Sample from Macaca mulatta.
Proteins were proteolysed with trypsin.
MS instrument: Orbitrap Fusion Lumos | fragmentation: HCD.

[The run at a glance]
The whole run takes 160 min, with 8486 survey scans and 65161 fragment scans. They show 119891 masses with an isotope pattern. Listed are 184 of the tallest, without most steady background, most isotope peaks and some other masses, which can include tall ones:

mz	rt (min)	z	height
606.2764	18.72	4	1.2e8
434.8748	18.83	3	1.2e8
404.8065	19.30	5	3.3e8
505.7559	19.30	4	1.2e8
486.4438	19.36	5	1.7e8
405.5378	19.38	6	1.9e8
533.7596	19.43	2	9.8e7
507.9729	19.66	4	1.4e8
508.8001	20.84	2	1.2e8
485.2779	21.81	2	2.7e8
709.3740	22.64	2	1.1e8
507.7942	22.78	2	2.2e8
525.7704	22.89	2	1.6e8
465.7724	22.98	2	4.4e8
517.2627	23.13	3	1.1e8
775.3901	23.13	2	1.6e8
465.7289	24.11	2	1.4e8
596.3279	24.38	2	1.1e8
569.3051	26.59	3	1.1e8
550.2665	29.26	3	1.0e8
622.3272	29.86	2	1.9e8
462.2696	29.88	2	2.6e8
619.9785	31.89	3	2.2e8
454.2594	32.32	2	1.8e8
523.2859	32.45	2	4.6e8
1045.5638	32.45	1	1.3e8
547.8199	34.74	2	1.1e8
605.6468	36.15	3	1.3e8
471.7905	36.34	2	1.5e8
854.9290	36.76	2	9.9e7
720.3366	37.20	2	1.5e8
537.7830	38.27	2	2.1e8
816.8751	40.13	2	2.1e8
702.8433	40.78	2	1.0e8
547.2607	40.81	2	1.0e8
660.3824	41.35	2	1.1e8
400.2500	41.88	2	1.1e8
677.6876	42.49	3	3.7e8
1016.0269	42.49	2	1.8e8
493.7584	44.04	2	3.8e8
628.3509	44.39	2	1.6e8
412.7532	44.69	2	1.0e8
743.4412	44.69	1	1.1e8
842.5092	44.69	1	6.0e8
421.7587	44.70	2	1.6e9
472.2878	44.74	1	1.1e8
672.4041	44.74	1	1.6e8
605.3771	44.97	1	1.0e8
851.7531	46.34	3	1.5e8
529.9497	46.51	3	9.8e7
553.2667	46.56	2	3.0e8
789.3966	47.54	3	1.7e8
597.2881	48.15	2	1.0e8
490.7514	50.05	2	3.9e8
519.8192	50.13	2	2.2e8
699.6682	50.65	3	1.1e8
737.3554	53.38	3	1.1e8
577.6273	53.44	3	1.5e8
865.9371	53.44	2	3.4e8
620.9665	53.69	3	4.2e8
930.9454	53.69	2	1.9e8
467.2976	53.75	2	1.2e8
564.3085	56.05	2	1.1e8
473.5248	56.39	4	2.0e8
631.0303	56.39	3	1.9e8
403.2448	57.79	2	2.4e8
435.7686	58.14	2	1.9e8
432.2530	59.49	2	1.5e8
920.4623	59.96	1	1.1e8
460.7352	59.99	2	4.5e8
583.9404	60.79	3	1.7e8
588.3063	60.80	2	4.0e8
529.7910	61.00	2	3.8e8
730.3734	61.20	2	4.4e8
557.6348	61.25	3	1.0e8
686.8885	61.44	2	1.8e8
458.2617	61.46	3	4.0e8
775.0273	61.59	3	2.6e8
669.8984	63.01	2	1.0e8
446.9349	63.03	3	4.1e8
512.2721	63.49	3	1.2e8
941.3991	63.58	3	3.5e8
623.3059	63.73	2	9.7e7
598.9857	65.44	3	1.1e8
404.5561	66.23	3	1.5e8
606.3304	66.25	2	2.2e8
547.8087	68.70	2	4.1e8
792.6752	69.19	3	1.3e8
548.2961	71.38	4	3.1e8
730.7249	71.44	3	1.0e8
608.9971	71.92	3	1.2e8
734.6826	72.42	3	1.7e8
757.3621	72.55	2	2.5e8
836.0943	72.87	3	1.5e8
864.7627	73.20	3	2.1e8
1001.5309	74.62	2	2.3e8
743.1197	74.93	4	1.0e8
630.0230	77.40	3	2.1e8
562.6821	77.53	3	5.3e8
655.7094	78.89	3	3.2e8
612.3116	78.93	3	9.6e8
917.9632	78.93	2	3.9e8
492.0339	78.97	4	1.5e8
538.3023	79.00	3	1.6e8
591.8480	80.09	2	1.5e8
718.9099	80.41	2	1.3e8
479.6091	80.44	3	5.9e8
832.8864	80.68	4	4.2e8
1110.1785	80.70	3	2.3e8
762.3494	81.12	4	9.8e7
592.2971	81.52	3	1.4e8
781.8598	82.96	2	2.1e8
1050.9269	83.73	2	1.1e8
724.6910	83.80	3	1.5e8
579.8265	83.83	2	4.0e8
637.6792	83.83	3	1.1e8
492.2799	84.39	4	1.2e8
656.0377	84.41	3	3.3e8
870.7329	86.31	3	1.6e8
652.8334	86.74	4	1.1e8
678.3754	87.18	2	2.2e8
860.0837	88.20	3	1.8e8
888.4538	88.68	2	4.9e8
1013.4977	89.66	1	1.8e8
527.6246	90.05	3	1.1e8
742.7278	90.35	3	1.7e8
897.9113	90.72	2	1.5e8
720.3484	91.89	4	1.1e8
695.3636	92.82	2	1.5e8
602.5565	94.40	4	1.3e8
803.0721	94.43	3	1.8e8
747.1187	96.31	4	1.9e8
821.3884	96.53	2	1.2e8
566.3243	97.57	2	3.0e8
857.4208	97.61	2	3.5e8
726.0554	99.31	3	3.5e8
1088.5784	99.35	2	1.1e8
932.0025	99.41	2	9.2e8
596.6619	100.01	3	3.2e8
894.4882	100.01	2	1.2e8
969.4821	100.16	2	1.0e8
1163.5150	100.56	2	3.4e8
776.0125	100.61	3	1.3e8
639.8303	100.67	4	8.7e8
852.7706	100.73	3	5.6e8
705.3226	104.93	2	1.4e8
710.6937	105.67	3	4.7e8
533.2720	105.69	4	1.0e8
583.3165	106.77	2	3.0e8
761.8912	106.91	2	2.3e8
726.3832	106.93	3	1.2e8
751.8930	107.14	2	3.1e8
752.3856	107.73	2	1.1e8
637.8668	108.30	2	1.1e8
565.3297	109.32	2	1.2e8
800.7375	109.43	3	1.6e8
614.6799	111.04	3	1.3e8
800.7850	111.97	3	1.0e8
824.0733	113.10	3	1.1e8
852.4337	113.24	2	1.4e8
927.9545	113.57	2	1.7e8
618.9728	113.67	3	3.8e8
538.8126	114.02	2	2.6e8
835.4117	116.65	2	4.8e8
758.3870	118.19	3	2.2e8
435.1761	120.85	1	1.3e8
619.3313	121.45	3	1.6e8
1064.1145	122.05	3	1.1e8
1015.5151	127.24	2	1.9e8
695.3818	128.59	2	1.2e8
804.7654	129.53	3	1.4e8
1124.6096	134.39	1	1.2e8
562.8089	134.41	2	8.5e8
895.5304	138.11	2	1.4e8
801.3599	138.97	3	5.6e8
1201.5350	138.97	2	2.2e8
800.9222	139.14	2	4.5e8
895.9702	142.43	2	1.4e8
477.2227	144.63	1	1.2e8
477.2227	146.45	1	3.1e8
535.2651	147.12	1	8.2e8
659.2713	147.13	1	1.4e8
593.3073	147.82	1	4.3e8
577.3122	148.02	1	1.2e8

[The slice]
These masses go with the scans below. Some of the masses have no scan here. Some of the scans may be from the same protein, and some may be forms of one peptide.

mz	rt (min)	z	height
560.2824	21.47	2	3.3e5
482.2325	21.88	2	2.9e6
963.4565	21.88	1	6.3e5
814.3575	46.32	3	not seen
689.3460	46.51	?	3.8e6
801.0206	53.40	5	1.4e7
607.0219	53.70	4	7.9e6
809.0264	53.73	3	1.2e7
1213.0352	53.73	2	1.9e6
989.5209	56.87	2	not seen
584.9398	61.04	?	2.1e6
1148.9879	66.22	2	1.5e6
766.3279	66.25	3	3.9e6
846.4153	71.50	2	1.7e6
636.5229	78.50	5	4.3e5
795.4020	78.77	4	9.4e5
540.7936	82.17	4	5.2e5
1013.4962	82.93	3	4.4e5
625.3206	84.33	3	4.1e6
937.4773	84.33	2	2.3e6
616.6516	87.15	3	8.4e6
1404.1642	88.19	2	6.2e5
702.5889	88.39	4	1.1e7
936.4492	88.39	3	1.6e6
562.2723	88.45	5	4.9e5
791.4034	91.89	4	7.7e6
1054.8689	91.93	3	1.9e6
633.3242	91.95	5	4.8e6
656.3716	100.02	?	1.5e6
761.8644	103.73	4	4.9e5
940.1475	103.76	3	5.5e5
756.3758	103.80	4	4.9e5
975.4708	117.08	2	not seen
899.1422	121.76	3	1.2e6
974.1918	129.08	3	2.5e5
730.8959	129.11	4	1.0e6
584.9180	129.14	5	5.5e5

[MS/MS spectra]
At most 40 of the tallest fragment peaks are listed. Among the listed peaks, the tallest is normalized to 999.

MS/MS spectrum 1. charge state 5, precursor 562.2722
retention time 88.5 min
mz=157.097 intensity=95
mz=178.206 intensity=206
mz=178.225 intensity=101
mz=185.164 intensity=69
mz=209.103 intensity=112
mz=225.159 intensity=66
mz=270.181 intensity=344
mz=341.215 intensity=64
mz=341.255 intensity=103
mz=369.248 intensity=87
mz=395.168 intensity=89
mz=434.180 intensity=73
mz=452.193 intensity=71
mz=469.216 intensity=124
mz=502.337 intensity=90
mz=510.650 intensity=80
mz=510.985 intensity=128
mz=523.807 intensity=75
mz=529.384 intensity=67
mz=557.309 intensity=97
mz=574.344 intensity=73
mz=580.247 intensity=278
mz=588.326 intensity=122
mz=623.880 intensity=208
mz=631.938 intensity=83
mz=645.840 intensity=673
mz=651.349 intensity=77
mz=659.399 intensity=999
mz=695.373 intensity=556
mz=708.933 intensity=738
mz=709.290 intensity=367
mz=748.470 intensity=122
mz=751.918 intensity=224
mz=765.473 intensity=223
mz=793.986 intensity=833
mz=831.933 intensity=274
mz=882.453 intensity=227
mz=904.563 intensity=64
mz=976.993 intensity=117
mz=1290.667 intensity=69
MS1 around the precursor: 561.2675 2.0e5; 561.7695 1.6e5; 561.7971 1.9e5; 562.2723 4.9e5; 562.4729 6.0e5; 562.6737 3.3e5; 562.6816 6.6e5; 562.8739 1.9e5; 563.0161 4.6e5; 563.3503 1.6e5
Marked peaks: 209.103 b2+, 395.168 b4+, 434.180 b5-H2O+, 452.193 b5+, 523.807 y8++, 529.384 y4+, 580.247 b6+, 588.326 y9++, 645.840 y10++, 695.373 y11++, 709.290 b7+, 751.918 y12++, 831.933 y13++, 882.453 y14++, 1290.667 y10+
Peptide: AHGEGQEFSTTC(+57.02)LVDEEEMKKLLR - 99%
Source protein: Inter-alpha-trypsin inhibitor heavy chain H1 (ITIH1, F7GAT9)
Probably mixed in: VGLVAVDKGVFVLNKK (3+), giving 157.097 b2+, 270.181 b3+, 369.248 b4+, 502.337 y4+, 748.470 y6+, 904.563 y8+

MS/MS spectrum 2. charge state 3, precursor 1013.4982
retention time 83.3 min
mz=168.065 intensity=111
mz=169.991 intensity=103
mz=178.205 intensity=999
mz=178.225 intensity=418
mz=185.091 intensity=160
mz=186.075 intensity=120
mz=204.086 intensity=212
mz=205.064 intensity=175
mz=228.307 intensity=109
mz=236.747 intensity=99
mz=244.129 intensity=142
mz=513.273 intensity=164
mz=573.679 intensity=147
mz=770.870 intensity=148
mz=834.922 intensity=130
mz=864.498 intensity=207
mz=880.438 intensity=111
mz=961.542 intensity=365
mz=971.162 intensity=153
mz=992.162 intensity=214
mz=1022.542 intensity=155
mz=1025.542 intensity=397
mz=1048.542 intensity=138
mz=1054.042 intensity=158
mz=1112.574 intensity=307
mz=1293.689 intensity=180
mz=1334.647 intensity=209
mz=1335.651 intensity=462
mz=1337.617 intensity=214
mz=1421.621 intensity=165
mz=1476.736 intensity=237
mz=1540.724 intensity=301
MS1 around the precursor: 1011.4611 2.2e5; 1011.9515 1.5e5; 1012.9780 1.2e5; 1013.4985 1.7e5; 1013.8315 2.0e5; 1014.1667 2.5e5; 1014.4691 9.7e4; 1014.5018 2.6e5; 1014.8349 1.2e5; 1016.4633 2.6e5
Marked peaks: 205.064 b2+, 513.273 y9++, 770.870 y14++, 834.922 y15++, 864.498 y8-CH4SO+, 961.542 y9-CH4SO+, 992.162 precursor-CH4SO+++, 1025.542 y9+, 1054.042 y19++, 1112.574 y10+, 1476.736 y14-CH4SO+, 1540.724 y14+
Peptide: GM(+15.99)ADQDGLKPIIDKPSEDSPPLEM(+15.99)LGPR - 60% / something else - 40%
Source protein: Inter-alpha-trypsin inhibitor heavy chain H1 (ITIH1, F7GAT9), if the peptide is right

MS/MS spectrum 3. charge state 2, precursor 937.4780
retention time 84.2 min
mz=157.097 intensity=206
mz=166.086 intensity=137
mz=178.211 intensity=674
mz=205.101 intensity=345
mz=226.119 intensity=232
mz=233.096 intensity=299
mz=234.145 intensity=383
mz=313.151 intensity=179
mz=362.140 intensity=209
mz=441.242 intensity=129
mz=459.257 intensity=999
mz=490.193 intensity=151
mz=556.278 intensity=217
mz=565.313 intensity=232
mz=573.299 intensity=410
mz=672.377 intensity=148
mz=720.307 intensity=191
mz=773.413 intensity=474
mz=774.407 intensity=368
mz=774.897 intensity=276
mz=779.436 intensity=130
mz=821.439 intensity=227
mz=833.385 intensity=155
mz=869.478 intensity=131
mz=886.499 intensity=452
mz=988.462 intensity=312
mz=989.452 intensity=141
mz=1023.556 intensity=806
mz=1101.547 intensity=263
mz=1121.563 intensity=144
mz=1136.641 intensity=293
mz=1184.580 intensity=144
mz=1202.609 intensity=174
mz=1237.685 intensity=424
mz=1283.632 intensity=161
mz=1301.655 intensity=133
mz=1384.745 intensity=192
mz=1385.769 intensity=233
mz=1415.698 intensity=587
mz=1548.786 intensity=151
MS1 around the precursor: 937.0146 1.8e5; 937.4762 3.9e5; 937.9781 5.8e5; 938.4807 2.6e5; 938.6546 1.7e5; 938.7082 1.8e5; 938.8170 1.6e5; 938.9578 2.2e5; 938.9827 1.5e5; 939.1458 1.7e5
Marked peaks: 205.101 a2+, 226.119 int PQ, 233.096 b2+, 234.145 y2+, 313.151 int PQS, 362.140 b3+, 441.242 y4-H2O+, 459.257 y4+, 490.193 b4+, 556.278 y5-NH3+, 573.299 y5+, 672.377 y6+, 720.307 b6-H2O+, 773.413 y7+, 821.439 y14++, 833.385 b7-H2O+, 869.478 y8-NH3+, 886.499 y8+, 988.462 b8+, 1023.556 y9+, 1101.547 b9+, 1136.641 y10+, 1184.580 b10-H2O+, 1202.609 b10+, 1237.685 y11+, 1283.632 b11-H2O+, 1301.655 b11+, 1384.745 y12+, 1415.698 b12+
Peptide: TMEQFTIHLTVNPQSK - 99%
Source protein: Inter-alpha-trypsin inhibitor heavy chain H1 (ITIH1, F7GAT9)

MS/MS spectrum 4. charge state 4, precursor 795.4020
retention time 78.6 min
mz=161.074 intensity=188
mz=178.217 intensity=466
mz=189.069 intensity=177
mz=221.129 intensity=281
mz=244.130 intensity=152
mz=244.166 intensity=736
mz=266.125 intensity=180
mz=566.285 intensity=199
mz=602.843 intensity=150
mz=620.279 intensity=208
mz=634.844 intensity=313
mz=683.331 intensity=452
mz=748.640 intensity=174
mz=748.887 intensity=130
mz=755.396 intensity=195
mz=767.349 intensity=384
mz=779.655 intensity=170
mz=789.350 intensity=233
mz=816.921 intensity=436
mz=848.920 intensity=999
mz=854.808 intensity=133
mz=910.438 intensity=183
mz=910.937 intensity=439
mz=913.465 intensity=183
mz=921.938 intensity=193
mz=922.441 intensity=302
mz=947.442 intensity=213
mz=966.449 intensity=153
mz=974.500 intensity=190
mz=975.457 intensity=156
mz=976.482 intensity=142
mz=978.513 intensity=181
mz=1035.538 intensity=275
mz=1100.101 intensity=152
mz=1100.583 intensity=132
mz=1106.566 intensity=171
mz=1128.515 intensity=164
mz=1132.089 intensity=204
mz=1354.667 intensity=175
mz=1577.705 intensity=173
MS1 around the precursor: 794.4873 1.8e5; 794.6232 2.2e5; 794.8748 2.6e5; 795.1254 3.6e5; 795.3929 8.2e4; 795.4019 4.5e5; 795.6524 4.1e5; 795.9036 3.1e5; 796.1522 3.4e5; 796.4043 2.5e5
Marked peaks: 161.074 a2+, 189.069 b2+, 566.285 y15+++, 602.843 y11-CH4SO++, 634.844 y11++, 816.921 y15-CH4SO++, 848.920 y15++, 947.442 b18-NH3++, 1132.089 y20++, 1354.667 b13+
Peptide: GMADQDGLKPIIDKPSEDSPPLEM(+15.99)LGPRR - 60% / something else - 40%
Source protein: Inter-alpha-trypsin inhibitor heavy chain H1 (ITIH1, F7GAT9), if the peptide is right

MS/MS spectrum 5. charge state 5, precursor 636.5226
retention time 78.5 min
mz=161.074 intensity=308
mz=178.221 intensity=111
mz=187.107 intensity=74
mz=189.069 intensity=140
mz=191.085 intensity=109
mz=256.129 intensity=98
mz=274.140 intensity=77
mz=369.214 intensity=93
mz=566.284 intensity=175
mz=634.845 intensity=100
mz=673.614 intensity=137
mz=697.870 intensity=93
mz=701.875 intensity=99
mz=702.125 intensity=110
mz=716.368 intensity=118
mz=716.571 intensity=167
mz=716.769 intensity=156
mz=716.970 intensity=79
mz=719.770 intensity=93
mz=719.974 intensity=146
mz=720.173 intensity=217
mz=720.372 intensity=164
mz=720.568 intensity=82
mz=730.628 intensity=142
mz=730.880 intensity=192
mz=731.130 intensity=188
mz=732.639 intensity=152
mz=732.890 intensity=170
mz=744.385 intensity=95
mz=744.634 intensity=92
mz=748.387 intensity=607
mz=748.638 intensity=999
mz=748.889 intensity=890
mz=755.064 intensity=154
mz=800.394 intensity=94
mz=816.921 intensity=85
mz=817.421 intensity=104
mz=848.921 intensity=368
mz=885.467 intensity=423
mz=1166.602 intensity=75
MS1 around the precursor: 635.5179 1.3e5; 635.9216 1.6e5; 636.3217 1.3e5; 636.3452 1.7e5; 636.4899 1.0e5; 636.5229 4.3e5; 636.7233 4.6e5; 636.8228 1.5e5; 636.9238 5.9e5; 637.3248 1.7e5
Marked peaks: 161.074 a2+, 189.069 b2+, 566.284 y15+++, 634.845 y11++, 755.064 y20+++, 800.394 y14++, 816.921 y15-CH4SO++, 817.421 y15-CH4SO++ iso1, 848.921 y15++
Peptide: GMADQDGLKPIIDKPSEDSPPLEM(+15.99)LGPRR - 60% / something else - 40%
Source protein: Inter-alpha-trypsin inhibitor heavy chain H1 (ITIH1, F7GAT9), if the peptide is right

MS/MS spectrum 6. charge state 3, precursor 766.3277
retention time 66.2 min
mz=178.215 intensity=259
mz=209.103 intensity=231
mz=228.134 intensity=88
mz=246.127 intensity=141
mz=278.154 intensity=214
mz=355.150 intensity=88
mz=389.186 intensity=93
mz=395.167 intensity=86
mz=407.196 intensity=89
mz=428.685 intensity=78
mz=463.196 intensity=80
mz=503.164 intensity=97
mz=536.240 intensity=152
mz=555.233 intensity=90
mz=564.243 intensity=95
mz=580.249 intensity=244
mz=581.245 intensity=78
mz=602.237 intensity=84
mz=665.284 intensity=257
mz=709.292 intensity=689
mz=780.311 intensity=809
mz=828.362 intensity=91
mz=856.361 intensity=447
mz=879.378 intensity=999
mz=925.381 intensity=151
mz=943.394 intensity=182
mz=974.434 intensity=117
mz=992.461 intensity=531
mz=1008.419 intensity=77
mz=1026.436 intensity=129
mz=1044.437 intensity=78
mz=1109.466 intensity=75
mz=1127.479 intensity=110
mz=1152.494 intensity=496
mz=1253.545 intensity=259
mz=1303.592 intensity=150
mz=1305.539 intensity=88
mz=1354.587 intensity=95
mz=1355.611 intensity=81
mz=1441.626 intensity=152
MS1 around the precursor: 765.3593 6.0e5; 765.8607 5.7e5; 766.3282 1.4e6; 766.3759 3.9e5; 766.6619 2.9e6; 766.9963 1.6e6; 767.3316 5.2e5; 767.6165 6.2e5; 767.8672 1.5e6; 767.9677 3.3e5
Against scan 1, the neutral mass is about 510.36 Da lighter. Recurring here: scan 1's b2+, b4+, b6+ and b7+. Shifted by that mass: scan 1's y10+ to 780.311 (y6+ here).
Marked peaks: 209.103 b2+, 278.154 y2+, 355.150 b7++, 389.186 y3-H2O+, 395.167 b4+, 407.196 y3+, 428.685 b8++, 463.196 b9-H2O++, 503.164 int DEEE, 536.240 y4+, 564.243 b11-H2O++, 580.249 b6+, 665.284 y5+, 709.292 b7+, 780.311 y6+, 828.362 a8+, 856.361 b8+, 879.378 y7+, 925.381 b9-H2O+, 943.394 b9+, 992.461 y8+, 1026.436 b10-H2O+, 1044.437 b10+, 1127.479 b11-H2O+, 1152.494 y9+, 1253.545 y10+, 1354.587 y11+, 1441.626 y12+
Peptide: AHGEGQEFSTTC(+57.02)LVDEEEMK - 99%
Source protein: Inter-alpha-trypsin inhibitor heavy chain H1 (ITIH1, F7GAT9)

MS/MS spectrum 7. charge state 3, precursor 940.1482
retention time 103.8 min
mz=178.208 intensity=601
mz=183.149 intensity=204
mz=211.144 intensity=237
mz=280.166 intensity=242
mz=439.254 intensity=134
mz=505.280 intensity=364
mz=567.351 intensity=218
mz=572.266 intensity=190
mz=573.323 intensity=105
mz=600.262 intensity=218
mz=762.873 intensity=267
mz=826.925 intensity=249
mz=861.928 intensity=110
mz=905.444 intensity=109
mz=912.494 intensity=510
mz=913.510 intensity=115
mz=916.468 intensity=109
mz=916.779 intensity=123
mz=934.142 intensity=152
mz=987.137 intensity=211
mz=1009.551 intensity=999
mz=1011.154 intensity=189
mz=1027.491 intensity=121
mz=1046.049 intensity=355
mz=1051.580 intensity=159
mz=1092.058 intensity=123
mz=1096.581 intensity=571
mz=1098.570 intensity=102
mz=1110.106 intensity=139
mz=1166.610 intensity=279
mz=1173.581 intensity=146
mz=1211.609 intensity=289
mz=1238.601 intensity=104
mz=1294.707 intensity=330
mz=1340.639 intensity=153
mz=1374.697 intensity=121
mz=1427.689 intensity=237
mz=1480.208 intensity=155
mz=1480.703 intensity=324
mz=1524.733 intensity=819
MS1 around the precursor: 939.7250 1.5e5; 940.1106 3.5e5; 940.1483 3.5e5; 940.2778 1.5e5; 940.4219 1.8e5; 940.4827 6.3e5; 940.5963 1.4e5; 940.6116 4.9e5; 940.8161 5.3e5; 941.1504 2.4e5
Marked peaks: 183.149 int PI-CO, 211.144 int PI, 439.254 int PIID, 505.280 y9++, 567.351 int PIIDK, 572.266 a6+, 573.323 y5+, 600.262 b6+, 762.873 y14++, 826.925 y15++, 861.928 b16++, 905.444 b17++, 912.494 y8+, 916.468 y25+++, 934.142 precursor-H2O+++, 1009.551 y9+, 1046.049 y19++, 1051.580 b10+, 1096.581 y10+, 1110.106 y20++, 1166.610 b11+, 1211.609 y11+, 1294.707 b12+, 1340.639 y12+, 1427.689 y13+, 1524.733 y14+
Peptide: ADQDGLKPIIDKPSEDSPPLEMLGPR - 90%
Source protein: Inter-alpha-trypsin inhibitor heavy chain H1 (ITIH1, F7GAT9)

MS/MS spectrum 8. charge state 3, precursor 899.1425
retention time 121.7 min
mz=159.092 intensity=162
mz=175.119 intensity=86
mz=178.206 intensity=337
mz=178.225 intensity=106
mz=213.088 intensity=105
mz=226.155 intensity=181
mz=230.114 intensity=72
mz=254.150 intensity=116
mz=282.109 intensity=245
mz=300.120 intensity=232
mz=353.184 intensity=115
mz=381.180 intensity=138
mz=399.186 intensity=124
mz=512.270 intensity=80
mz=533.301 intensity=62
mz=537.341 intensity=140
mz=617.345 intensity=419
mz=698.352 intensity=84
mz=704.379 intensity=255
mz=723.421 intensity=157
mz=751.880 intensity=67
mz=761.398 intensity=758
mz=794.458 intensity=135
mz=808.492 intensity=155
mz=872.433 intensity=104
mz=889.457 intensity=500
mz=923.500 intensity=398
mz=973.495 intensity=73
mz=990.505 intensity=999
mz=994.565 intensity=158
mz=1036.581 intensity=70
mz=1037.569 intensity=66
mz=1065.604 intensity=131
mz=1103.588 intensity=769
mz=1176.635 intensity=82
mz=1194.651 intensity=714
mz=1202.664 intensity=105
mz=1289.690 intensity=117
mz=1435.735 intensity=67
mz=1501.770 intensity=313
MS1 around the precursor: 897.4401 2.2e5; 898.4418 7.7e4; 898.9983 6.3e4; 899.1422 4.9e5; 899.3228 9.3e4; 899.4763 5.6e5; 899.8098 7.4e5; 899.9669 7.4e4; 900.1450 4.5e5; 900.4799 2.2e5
Marked peaks: 159.092 immonium W, 175.119 y1+, 213.088 int PD, 226.155 int PK, 230.114 int TQ, 254.150 b3-H2O+, 282.109 int PDS-H2O, 300.120 int PDS, 399.186 int PDSV, 512.270 int PDSVI, 537.341 int PKPTL, 617.345 y5+, 698.352 int PTLWAE, 704.379 y6+, 723.421 int PKPTLW, 761.398 y7+, 808.492 b8+, 872.433 y8-NH3+, 889.457 y8+, 990.505 y9+, 994.565 b9+, 1065.604 b10+, 1103.588 y10+, 1176.635 b11-H2O+, 1194.651 b11+, 1202.664 y11+, 1289.690 y12+, 1501.770 y14+
Peptide: GTLPKPTLWAEPDSVITQGSPMTLR - 99%
Source protein: Leukocyte immunoglobulin like receptor A3 (LILRA4, F7H3I2)

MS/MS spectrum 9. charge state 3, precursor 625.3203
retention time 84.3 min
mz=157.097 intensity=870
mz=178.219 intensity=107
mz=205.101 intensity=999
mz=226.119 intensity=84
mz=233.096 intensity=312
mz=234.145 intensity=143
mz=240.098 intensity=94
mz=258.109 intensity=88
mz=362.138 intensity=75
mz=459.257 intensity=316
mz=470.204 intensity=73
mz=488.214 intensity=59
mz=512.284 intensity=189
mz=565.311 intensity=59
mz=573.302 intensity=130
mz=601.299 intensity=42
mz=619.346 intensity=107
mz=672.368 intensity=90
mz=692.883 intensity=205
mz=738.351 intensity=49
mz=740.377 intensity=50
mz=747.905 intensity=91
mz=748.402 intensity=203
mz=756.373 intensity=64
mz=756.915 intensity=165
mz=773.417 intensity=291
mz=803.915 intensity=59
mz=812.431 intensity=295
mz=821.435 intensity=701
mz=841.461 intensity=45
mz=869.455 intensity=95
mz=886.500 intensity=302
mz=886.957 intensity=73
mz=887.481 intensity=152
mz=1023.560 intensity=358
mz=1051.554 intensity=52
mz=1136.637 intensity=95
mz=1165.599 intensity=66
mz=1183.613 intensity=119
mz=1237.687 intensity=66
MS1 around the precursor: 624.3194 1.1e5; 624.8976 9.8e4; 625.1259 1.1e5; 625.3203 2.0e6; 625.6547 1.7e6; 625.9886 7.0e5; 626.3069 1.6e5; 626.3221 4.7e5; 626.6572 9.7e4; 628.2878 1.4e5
The same neutral mass as scan 3, at another charge and at about the same time. The peaks in common include that scan's y5+, y6+, y7+, y8+, y9+, y10+, y11+ and y14++.
Marked peaks: 205.101 a2+, 226.119 int PQ, 233.096 b2+, 234.145 y2+, 240.098 int EQ-H2O, 258.109 int EQ, 362.138 b3+, 459.257 y4+, 512.284 y9++, 573.302 y5+, 619.346 y11++, 672.368 y6+, 692.883 y12++, 747.905 y13-H2O++, 748.402 y13-NH3++, 756.915 y13++, 773.417 y7+, 812.431 y14-H2O++, 821.435 y14++, 886.500 y8+, 886.957 y15++, 1023.560 y9+, 1136.637 y10+, 1237.687 y11+
Peptide: TMEQFTIHLTVNPQSK - 99%
Source protein: Inter-alpha-trypsin inhibitor heavy chain H1 (ITIH1, F7GAT9)

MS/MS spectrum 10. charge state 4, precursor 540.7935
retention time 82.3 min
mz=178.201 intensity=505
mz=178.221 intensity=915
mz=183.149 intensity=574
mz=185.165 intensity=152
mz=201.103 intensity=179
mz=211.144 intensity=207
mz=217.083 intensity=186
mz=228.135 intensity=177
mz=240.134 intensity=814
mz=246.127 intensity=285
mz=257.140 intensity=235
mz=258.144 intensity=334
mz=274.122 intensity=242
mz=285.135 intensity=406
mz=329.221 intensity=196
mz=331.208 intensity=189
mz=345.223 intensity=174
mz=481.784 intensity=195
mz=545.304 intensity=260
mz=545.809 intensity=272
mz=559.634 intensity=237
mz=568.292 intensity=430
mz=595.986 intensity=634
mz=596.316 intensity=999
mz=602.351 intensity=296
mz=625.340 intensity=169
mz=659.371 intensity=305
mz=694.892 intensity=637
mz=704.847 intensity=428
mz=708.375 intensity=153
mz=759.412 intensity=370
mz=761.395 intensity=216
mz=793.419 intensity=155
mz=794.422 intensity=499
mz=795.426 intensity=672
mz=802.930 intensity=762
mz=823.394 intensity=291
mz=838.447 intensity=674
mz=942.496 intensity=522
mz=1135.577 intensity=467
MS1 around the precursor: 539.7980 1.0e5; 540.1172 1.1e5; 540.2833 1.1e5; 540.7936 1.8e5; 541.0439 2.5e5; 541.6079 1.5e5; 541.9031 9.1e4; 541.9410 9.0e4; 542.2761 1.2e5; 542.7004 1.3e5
Marked peaks: 240.134 b3-H2O+, 258.144 b3+, 481.784 y8++, 545.809 y9++, 602.351 y10++, 659.371 y11++, 694.892 y12++, 759.412 y13++, 794.422 y14-NH3++, 802.930 y14++, 838.447 y15++
Peptide: GSLVQASEANLQAAKDFVRR - 90%
Source protein: Inter-alpha-trypsin inhibitor heavy chain H1 (ITIH1, F7GAT9)

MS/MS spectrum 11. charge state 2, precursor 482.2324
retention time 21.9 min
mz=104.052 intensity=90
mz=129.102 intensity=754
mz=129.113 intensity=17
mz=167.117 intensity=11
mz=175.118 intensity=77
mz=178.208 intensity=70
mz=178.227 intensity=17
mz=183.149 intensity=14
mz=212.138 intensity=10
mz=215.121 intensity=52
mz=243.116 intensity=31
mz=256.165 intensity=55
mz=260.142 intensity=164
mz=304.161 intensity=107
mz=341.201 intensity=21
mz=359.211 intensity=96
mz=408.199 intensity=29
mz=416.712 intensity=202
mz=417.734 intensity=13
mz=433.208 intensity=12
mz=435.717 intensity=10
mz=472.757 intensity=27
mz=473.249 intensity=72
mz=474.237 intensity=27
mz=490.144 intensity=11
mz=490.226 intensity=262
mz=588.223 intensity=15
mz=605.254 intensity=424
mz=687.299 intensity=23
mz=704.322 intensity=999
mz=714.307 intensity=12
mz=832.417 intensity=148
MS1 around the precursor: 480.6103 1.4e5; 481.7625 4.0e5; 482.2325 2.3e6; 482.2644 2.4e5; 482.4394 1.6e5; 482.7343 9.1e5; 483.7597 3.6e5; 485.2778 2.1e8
Marked peaks: 104.052 immonium M, 129.113 immonium R, 175.118 y1+, 243.116 b2-NH3+, 260.142 b2+, 304.161 y2+, 341.201 b3-H2O+, 359.211 b3+, 408.199 y7-NH3++, 416.712 y7++, 433.208 y3+, 474.237 b4+, 490.226 y4+, 588.223 y5-NH3+, 605.254 y5+, 687.299 y6-NH3+, 704.322 y6+, 832.417 y7+
Peptide: MKVDGEER - 99%
Source protein: Inter-alpha-trypsin inhibitor heavy chain H1 (ITIH1, F7GAT9)

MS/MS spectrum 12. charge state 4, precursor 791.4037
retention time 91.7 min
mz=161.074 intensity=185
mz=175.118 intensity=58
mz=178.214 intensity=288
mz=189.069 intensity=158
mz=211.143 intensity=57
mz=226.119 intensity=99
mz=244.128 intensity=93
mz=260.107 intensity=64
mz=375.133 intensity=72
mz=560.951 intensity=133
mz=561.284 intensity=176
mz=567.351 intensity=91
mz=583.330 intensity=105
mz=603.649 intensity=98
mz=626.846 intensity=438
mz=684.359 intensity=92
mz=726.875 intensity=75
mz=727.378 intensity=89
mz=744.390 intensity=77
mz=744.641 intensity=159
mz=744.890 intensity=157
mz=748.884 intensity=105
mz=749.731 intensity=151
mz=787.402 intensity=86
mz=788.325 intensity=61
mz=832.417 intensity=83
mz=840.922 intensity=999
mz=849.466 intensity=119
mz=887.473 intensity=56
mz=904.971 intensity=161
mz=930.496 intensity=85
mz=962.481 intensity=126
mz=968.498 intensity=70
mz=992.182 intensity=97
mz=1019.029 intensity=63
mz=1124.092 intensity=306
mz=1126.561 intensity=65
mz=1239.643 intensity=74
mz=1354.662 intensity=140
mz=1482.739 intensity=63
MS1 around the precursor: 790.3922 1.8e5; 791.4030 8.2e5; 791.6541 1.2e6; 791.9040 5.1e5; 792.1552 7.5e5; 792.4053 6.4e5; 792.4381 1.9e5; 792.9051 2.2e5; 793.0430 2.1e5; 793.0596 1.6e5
Marked peaks: 161.074 a2+, 175.118 y1+, 189.069 b2+, 211.143 int PI, 244.128 int DK, 260.107 b3+, 375.133 b4+, 560.951 y15+++, 561.284 y15+++ iso1, 567.351 int PIIDK, 583.330 y10++, 603.649 y16+++, 626.846 y11++, 684.359 y12++, 744.390 y27++++, 744.641 y27++++ iso1, 744.890 y27++++ iso2, 748.884 y13++, 749.731 y20+++, 788.325 b8+, 832.417 y15-NH3++, 840.922 y15++, 887.473 y24+++, 904.971 y16++, 962.481 y17++, 968.498 y26+++, 992.182 y27+++, 1019.029 y18++, 1124.092 y20++, 1126.561 b11+, 1239.643 b12+, 1354.662 b13+
Peptide: GMADQDGLKPIIDKPSEDSPPLEMLGPRR - 99%
Source protein: Inter-alpha-trypsin inhibitor heavy chain H1 (ITIH1, F7GAT9)

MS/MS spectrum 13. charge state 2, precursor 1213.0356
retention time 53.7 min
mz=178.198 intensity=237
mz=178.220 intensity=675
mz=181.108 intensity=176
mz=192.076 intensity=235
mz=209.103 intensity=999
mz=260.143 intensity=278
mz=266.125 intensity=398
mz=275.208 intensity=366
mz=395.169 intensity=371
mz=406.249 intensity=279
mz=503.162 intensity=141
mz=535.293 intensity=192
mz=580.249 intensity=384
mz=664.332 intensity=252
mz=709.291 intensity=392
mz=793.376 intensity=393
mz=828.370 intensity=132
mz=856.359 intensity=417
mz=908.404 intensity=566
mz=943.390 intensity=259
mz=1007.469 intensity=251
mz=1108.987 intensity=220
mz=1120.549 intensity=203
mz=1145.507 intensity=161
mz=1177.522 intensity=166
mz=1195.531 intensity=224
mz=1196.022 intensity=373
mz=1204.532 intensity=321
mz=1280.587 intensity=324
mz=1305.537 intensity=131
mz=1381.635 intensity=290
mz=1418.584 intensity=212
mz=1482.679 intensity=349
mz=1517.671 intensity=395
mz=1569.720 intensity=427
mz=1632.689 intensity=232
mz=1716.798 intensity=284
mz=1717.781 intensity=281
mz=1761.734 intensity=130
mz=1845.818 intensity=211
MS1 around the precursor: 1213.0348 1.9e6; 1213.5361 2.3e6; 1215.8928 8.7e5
Relative to scan 6, the neutral mass is about 128.10 Da heavier. Recurring here: scan 6's b2+, b4+, b6+, b7+, b8+ and b9+. Moved by the same mass: that scan's y2+ to 406.249 (y3+ here), y3+ to 535.293 (y4+ here), y4+ to 664.332 (y5+ here), y5+ to 793.376 (y6+ here), y6+ to 908.404 (y7+ here).
Marked peaks: 181.108 a2+, 209.103 b2+, 260.143 int MK, 266.125 b3+, 275.208 y2+, 395.169 b4+, 406.249 y3+, 503.162 int DEEE, 535.293 y4+, 580.249 b6+, 664.332 y5+, 709.291 b7+, 793.376 y6+, 828.370 a8+, 856.359 b8+, 908.404 y7+, 943.390 b9+, 1007.469 y8+, 1108.987 y19++, 1120.549 y9+, 1177.522 y20++, 1204.532 precursor-NH3++, 1280.587 y10+, 1381.635 y11+, 1418.584 b13+, 1482.679 y12+, 1517.671 b14+, 1569.720 y13+, 1632.689 b15+, 1716.798 y14+, 1761.734 b16+, 1845.818 y15+
Peptide: AHGEGQEFSTTC(+57.02)LVDEEEMKK - 99%
Source protein: Inter-alpha-trypsin inhibitor heavy chain H1 (ITIH1, F7GAT9)

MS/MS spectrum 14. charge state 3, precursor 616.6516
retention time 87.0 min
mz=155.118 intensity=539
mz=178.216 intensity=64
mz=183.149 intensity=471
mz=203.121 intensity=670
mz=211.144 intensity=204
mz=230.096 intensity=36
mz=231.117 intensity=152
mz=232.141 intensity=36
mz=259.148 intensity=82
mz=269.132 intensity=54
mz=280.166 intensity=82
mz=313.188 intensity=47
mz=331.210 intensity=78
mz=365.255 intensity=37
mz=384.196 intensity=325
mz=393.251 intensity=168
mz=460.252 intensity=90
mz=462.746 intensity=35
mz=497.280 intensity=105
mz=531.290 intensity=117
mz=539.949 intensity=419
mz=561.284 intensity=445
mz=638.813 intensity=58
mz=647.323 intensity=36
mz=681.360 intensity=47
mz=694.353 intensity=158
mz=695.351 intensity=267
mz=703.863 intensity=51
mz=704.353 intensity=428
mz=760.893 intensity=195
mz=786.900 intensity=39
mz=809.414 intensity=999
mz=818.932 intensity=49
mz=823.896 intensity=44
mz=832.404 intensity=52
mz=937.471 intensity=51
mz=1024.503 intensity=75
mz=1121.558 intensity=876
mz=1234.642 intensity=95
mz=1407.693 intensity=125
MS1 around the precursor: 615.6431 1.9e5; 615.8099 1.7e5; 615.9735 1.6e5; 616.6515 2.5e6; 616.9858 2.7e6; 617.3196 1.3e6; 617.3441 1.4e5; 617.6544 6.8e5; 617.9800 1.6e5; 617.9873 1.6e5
Marked peaks: -
Peptide: not identified
Some peaks fit a peptide that may have been co-isolated: VM(+15.99)PIC(+57.02)LPSKDYAEVGR (3+), giving 232.141 y2+, 331.210 y3+, 460.252 y4+, 531.290 y5+, 694.353 y6+, 937.471 y8+, 1024.503 y9+, 1121.558 y10+, 1234.642 y11+

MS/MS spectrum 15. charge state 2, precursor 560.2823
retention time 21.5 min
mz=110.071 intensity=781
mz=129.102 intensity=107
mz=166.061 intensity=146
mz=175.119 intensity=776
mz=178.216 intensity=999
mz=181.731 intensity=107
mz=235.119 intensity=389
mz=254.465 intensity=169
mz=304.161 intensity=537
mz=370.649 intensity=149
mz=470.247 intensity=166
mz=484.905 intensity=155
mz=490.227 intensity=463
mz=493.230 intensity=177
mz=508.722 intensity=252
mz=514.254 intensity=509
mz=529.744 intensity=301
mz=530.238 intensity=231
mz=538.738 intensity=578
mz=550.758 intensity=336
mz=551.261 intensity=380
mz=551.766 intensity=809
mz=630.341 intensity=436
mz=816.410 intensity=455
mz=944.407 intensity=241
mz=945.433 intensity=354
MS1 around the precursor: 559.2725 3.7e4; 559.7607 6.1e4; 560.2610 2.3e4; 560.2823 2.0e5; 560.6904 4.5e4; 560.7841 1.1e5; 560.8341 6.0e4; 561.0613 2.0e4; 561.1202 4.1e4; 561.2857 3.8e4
Relative to scan 11, this peptide measures about 156.10 Da heavier. Recurring here: scan 11's y1+, y2+ and y4+. Moved by the same mass: that scan's b4+ to 630.341 (b5+ here).
Marked peaks: 175.119 y1+, 304.161 y2+, 490.227 y4+, 551.766 precursor-NH3++, 630.341 b5+, 816.410 b7+
Peptide: RMKVDGEER - 90%
Source protein: Inter-alpha-trypsin inhibitor heavy chain H1 (ITIH1, F7GAT9)

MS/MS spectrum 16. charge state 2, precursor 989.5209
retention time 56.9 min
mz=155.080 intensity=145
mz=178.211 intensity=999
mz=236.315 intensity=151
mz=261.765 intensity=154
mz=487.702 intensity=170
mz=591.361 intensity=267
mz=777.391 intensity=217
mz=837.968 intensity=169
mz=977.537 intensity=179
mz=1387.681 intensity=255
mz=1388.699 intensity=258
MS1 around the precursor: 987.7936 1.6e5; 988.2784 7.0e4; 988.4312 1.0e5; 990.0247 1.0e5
Marked peaks: 591.361 y5+, 837.968 y15++, 977.537 y9+, 1387.681 b13+
Peptide: SSEKRQAVDTAVDGVFIR - 60% / something else - 40%
Source protein: Inter-alpha-trypsin inhibitor heavy chain H1 (ITIH1, F7GAT9), if the peptide is right

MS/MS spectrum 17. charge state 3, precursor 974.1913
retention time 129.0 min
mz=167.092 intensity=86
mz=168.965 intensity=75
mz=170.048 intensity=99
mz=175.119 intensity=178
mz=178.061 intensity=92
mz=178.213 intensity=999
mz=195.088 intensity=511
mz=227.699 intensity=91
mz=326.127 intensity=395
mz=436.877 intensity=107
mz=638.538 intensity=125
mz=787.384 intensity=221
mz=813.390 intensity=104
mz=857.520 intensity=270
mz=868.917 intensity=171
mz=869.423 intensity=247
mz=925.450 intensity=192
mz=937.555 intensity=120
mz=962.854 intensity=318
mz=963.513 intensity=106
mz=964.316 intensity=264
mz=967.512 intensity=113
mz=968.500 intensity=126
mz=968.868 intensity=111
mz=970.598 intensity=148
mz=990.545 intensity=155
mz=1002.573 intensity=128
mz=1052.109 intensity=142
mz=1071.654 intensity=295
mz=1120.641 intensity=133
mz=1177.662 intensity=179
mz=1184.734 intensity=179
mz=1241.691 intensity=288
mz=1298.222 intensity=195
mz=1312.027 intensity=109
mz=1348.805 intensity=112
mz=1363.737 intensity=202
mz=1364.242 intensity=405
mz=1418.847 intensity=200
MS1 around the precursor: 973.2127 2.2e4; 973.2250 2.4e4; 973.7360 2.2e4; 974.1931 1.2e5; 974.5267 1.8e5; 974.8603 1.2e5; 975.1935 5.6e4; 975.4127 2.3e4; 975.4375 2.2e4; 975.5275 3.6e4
Marked peaks: 167.092 a2+, 175.119 y1+, 195.088 b2+, 326.127 b3+, 787.384 b13++, 857.520 y7+, 868.917 b14++, 869.423 b14++ iso1, 925.450 b15++, 937.555 y15++, 968.500 precursor-NH3+++, 970.598 y8+, 1071.654 y9+, 1184.734 y10+, 1241.691 y20++, 1298.222 y21++, 1363.737 y22++, 1364.242 y22++ iso1, 1418.847 y12+
Peptide: GHMLENHVERLWAYLTIQELLAKR - 90%
Source protein: Inter-alpha-trypsin inhibitor heavy chain H1 (ITIH1, F7GAT9)

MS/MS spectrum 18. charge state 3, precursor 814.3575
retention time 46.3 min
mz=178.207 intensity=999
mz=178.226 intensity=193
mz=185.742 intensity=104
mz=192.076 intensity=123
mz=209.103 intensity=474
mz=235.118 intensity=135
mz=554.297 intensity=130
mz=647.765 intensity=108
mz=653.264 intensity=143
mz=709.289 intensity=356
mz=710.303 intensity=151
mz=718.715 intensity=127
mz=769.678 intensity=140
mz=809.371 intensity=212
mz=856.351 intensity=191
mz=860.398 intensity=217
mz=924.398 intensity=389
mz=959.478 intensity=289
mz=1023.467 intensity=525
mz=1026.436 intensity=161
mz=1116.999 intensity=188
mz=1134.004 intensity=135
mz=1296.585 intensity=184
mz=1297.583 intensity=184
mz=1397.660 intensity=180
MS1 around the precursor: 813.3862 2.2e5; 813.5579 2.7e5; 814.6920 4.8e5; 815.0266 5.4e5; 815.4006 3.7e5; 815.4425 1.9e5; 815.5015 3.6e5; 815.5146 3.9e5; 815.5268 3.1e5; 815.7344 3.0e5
Compared with scan 13, the neutral mass is about 15.99 Da heavier. Recurring here: that scan's b2+, b7+ and b8+. Moved by the same mass, divided by the ion's charge: scan 13's y6+ to 809.371, y7+ to 924.398, y8+ to 1023.467, y10+ to 1296.585, y19++ to 1116.999.
Marked peaks: 209.103 b2+, 653.264 b12++, 709.289 b7+, 809.371 y6+, 856.351 b8+, 860.398 y7-CH4SO+, 924.398 y7+, 1023.467 y8+, 1026.436 b10-H2O+, 1116.999 y19++, 1296.585 y10+, 1297.583 y10+ iso1
Peptide: AHGEGQEFSTTC(+57.02)LVDEEEM(+15.99)KK - 90%
Source protein: Inter-alpha-trypsin inhibitor heavy chain H1 (ITIH1, F7GAT9)

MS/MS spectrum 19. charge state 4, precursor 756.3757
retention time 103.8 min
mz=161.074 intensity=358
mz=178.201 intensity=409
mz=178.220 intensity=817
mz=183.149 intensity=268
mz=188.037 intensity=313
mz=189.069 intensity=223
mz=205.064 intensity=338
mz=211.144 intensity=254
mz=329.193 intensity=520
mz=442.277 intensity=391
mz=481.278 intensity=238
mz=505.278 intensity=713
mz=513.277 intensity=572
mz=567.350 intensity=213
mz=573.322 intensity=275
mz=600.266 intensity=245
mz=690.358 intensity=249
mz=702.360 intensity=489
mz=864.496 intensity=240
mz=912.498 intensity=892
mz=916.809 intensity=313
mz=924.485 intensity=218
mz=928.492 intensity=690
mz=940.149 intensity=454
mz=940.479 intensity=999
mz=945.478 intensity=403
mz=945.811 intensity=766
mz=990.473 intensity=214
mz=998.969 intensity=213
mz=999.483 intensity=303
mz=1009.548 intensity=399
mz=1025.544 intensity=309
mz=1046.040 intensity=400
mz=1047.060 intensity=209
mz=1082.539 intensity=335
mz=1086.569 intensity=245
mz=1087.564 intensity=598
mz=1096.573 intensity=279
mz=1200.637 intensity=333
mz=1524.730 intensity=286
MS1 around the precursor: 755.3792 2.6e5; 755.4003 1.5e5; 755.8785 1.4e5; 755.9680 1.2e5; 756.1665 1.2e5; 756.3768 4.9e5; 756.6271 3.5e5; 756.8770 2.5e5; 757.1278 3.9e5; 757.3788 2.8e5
Compared with scan 7, this peptide measures about 204.05 Da heavier. Recurring here: scan 7's y5+, y8+, y9+, y9++, y10+, y14+ and y19++.
Marked peaks: 205.064 b2+, 329.193 y3+, 442.277 y4+, 505.278 y9++, 567.350 int PIIDK, 573.322 y5+, 702.360 y6+, 912.498 y8+, 940.149 y26+++, 940.479 y26+++ iso1, 998.969 b19-NH3++, 1009.548 y9+, 1046.040 y19++, 1096.573 y10+, 1524.730 y14+
Peptide: GM(+15.99)ADQDGLKPIIDKPSEDSPPLEMLGPR - 90%
Source protein: Inter-alpha-trypsin inhibitor heavy chain H1 (ITIH1, F7GAT9)

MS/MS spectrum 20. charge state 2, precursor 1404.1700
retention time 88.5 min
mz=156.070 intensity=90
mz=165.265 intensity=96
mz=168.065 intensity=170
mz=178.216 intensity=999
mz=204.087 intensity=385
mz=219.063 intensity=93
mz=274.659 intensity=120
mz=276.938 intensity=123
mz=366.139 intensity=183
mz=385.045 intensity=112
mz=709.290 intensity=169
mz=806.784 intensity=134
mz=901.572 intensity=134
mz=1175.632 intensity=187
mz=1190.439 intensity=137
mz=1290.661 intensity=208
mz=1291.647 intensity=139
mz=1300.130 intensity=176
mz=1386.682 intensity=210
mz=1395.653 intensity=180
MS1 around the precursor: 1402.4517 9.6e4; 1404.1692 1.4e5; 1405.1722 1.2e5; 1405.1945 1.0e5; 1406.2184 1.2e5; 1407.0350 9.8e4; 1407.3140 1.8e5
Against scan 13, this peptide measures about 382.27 Da heavier. Recurring here: scan 13's b7+. Moved by the same mass, divided by the ion's charge: that scan's y6+ to 1175.632 (y9+ here), y7+ to 1290.661 (y10+ here), y19++ to 1300.130 (y22++ here).
Marked peaks: 709.290 b7+, 1175.632 y9+, 1290.661 y10+, 1300.130 y22++, 1395.653 precursor-NH3++
Peptide: AHGEGQEFSTTC(+57.02)LVDEEEMKKLLR - 60% / something else - 40%
Source protein: Inter-alpha-trypsin inhibitor heavy chain H1 (ITIH1, F7GAT9), if the peptide is right

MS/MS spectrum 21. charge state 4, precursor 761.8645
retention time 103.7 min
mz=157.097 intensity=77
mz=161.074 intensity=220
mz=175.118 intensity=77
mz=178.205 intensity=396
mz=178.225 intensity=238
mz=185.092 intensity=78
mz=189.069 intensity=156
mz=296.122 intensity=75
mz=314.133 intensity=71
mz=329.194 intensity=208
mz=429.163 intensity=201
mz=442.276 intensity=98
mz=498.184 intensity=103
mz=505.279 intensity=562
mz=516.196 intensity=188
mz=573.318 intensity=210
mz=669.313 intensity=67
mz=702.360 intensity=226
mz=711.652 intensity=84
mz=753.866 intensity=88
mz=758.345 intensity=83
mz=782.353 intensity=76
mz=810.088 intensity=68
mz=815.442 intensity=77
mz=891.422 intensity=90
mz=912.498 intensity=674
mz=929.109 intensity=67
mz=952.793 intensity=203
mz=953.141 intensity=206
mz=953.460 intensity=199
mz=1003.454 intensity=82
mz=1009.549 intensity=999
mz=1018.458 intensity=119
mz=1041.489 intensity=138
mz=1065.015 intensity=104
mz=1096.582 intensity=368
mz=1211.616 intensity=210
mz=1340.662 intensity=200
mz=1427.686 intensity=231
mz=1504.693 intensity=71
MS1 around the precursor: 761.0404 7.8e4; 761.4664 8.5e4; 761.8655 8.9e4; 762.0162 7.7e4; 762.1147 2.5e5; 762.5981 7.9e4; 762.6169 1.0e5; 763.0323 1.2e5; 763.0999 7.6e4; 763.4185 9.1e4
Relative to scan 19, this peptide measures about 21.96 Da heavier. Shared peaks include scan 19's y3+, y4+, y5+, y6+, y8+, y9+, y9++ and y10+.
Marked peaks: 157.097 int PS-CO, 161.074 a2+, 175.118 y1+, 185.092 int PS, 189.069 b2+, 296.122 int PSE-H2O, 314.133 int PSE, 329.194 y3+, 429.163 int PSED, 442.276 y4+, 505.279 y9++, 516.196 int PSEDS, 573.318 y5+, 702.360 y6+, 711.652 b20+++, 753.866 y14-H2O++, 815.442 y7+, 912.498 y8+, 929.109 y25+++, 952.793 y26+++, 1009.549 y9+, 1018.458 b19++, 1065.015 y19++, 1096.582 y10+, 1211.616 y11+, 1340.662 y12+, 1427.686 y13+
Peptide: GMADQDGLKPIIDKPSEDSPPLEMLGPR, carrying a calcium ion in place of two protons (+37.947 Da) at an undetermined site - 90%
Source protein: Inter-alpha-trypsin inhibitor heavy chain H1 (ITIH1, F7GAT9)

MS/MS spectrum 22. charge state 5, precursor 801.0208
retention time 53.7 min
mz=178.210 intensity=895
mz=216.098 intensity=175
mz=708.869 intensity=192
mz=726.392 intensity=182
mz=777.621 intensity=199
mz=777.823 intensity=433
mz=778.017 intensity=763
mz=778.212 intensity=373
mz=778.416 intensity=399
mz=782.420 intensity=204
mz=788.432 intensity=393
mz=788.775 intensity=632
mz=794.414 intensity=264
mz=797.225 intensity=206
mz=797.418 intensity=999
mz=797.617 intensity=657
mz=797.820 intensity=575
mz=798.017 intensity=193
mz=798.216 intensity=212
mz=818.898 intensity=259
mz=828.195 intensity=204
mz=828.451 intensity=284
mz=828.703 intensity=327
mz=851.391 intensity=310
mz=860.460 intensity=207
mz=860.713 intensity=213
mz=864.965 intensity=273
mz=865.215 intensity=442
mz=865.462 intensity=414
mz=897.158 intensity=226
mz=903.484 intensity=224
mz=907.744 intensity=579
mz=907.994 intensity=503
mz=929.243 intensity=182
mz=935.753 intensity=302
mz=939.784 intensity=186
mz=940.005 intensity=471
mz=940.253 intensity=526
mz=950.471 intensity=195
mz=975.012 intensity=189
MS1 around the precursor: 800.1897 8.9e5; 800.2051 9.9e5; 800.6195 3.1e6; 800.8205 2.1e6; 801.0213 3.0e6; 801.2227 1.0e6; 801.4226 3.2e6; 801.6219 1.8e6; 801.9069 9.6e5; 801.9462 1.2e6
Marked peaks: -
Peptide: unidentified

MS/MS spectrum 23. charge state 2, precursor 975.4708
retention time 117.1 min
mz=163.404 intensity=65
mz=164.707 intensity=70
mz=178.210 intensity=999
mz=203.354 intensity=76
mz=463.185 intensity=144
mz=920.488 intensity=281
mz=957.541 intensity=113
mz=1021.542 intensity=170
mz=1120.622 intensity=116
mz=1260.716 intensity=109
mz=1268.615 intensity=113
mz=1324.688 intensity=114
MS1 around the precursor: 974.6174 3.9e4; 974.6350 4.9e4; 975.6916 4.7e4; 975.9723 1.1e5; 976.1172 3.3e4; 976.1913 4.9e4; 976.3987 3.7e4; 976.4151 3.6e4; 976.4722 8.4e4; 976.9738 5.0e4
Marked peaks: 463.185 b4+, 920.488 y8+, 957.541 y9-CH4SO+, 1021.542 y9+, 1120.622 y10+, 1324.688 y12+
Peptide: M(+15.99)SLDYGFVTPLTSM(+15.99)SIR - 90%
Source protein: Inter-alpha-trypsin inhibitor heavy chain H1 (ITIH1, F7GAT9)

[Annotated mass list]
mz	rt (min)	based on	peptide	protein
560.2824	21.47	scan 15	RMKVDGEER	ITIH1
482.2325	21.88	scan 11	MKVDGEER	ITIH1
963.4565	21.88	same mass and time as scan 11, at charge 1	MKVDGEER	ITIH1
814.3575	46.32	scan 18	AHGEGQEFSTTC(+57.02)LVDEEEM(+15.99)KK	ITIH1
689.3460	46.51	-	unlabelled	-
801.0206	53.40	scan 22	unlabelled	-
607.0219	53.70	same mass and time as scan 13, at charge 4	AHGEGQEFSTTC(+57.02)LVDEEEMKK	ITIH1
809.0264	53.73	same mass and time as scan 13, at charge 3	AHGEGQEFSTTC(+57.02)LVDEEEMKK	ITIH1
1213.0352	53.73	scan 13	AHGEGQEFSTTC(+57.02)LVDEEEMKK	ITIH1
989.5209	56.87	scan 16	SSEKRQAVDTAVDGVFIR (uncertain)	ITIH1, if the peptide is right
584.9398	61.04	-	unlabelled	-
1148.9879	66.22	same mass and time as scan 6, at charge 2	AHGEGQEFSTTC(+57.02)LVDEEEMK	ITIH1
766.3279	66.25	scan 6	AHGEGQEFSTTC(+57.02)LVDEEEMK	ITIH1
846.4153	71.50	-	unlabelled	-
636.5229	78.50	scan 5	GMADQDGLKPIIDKPSEDSPPLEM(+15.99)LGPRR (uncertain)	ITIH1, if the peptide is right
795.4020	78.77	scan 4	GMADQDGLKPIIDKPSEDSPPLEM(+15.99)LGPRR (uncertain)	ITIH1, if the peptide is right
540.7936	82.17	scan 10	GSLVQASEANLQAAKDFVRR	ITIH1
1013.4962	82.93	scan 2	GM(+15.99)ADQDGLKPIIDKPSEDSPPLEM(+15.99)LGPR (uncertain)	ITIH1, if the peptide is right
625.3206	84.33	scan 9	TMEQFTIHLTVNPQSK	ITIH1
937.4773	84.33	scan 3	TMEQFTIHLTVNPQSK	ITIH1
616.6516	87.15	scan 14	unlabelled	-
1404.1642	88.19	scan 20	AHGEGQEFSTTC(+57.02)LVDEEEMKKLLR (uncertain)	ITIH1, if the peptide is right
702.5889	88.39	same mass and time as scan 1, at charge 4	AHGEGQEFSTTC(+57.02)LVDEEEMKKLLR	ITIH1
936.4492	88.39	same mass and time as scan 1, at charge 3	AHGEGQEFSTTC(+57.02)LVDEEEMKKLLR	ITIH1
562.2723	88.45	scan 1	AHGEGQEFSTTC(+57.02)LVDEEEMKKLLR	ITIH1
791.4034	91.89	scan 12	GMADQDGLKPIIDKPSEDSPPLEMLGPRR	ITIH1
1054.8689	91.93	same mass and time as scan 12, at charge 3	GMADQDGLKPIIDKPSEDSPPLEMLGPRR	ITIH1
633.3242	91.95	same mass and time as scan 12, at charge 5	GMADQDGLKPIIDKPSEDSPPLEMLGPRR	ITIH1
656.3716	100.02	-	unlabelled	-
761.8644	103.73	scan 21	GMADQDGLKPIIDKPSEDSPPLEMLGPR plus a calcium ion in place of two protons (+37.947 Da), site not determined	ITIH1
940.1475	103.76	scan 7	ADQDGLKPIIDKPSEDSPPLEMLGPR	ITIH1
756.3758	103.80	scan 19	GM(+15.99)ADQDGLKPIIDKPSEDSPPLEMLGPR	ITIH1
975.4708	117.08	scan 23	M(+15.99)SLDYGFVTPLTSM(+15.99)SIR	ITIH1
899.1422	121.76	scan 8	GTLPKPTLWAEPDSVITQGSPMTLR	LILRA4
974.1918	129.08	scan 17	GHMLENHVERLWAYLTIQELLAKR	ITIH1
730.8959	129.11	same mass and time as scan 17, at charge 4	GHMLENHVERLWAYLTIQELLAKR	ITIH1
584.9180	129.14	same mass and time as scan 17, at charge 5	GHMLENHVERLWAYLTIQELLAKR	ITIH1

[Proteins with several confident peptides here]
- Scans 1, 3, 6, 7, 9, 10, 11, 12, 13, 15, 17, 18, 19, 21 and 23: 12 peptides of Inter-alpha-trypsin inhibitor heavy chain H1 (ITIH1, F7GAT9). These scans cover residues 142-157, 342-361, 529-552, 555-586 and 596-641 of its 911 residues. Scans 2, 4, 5, 16 and 20 may belong here too.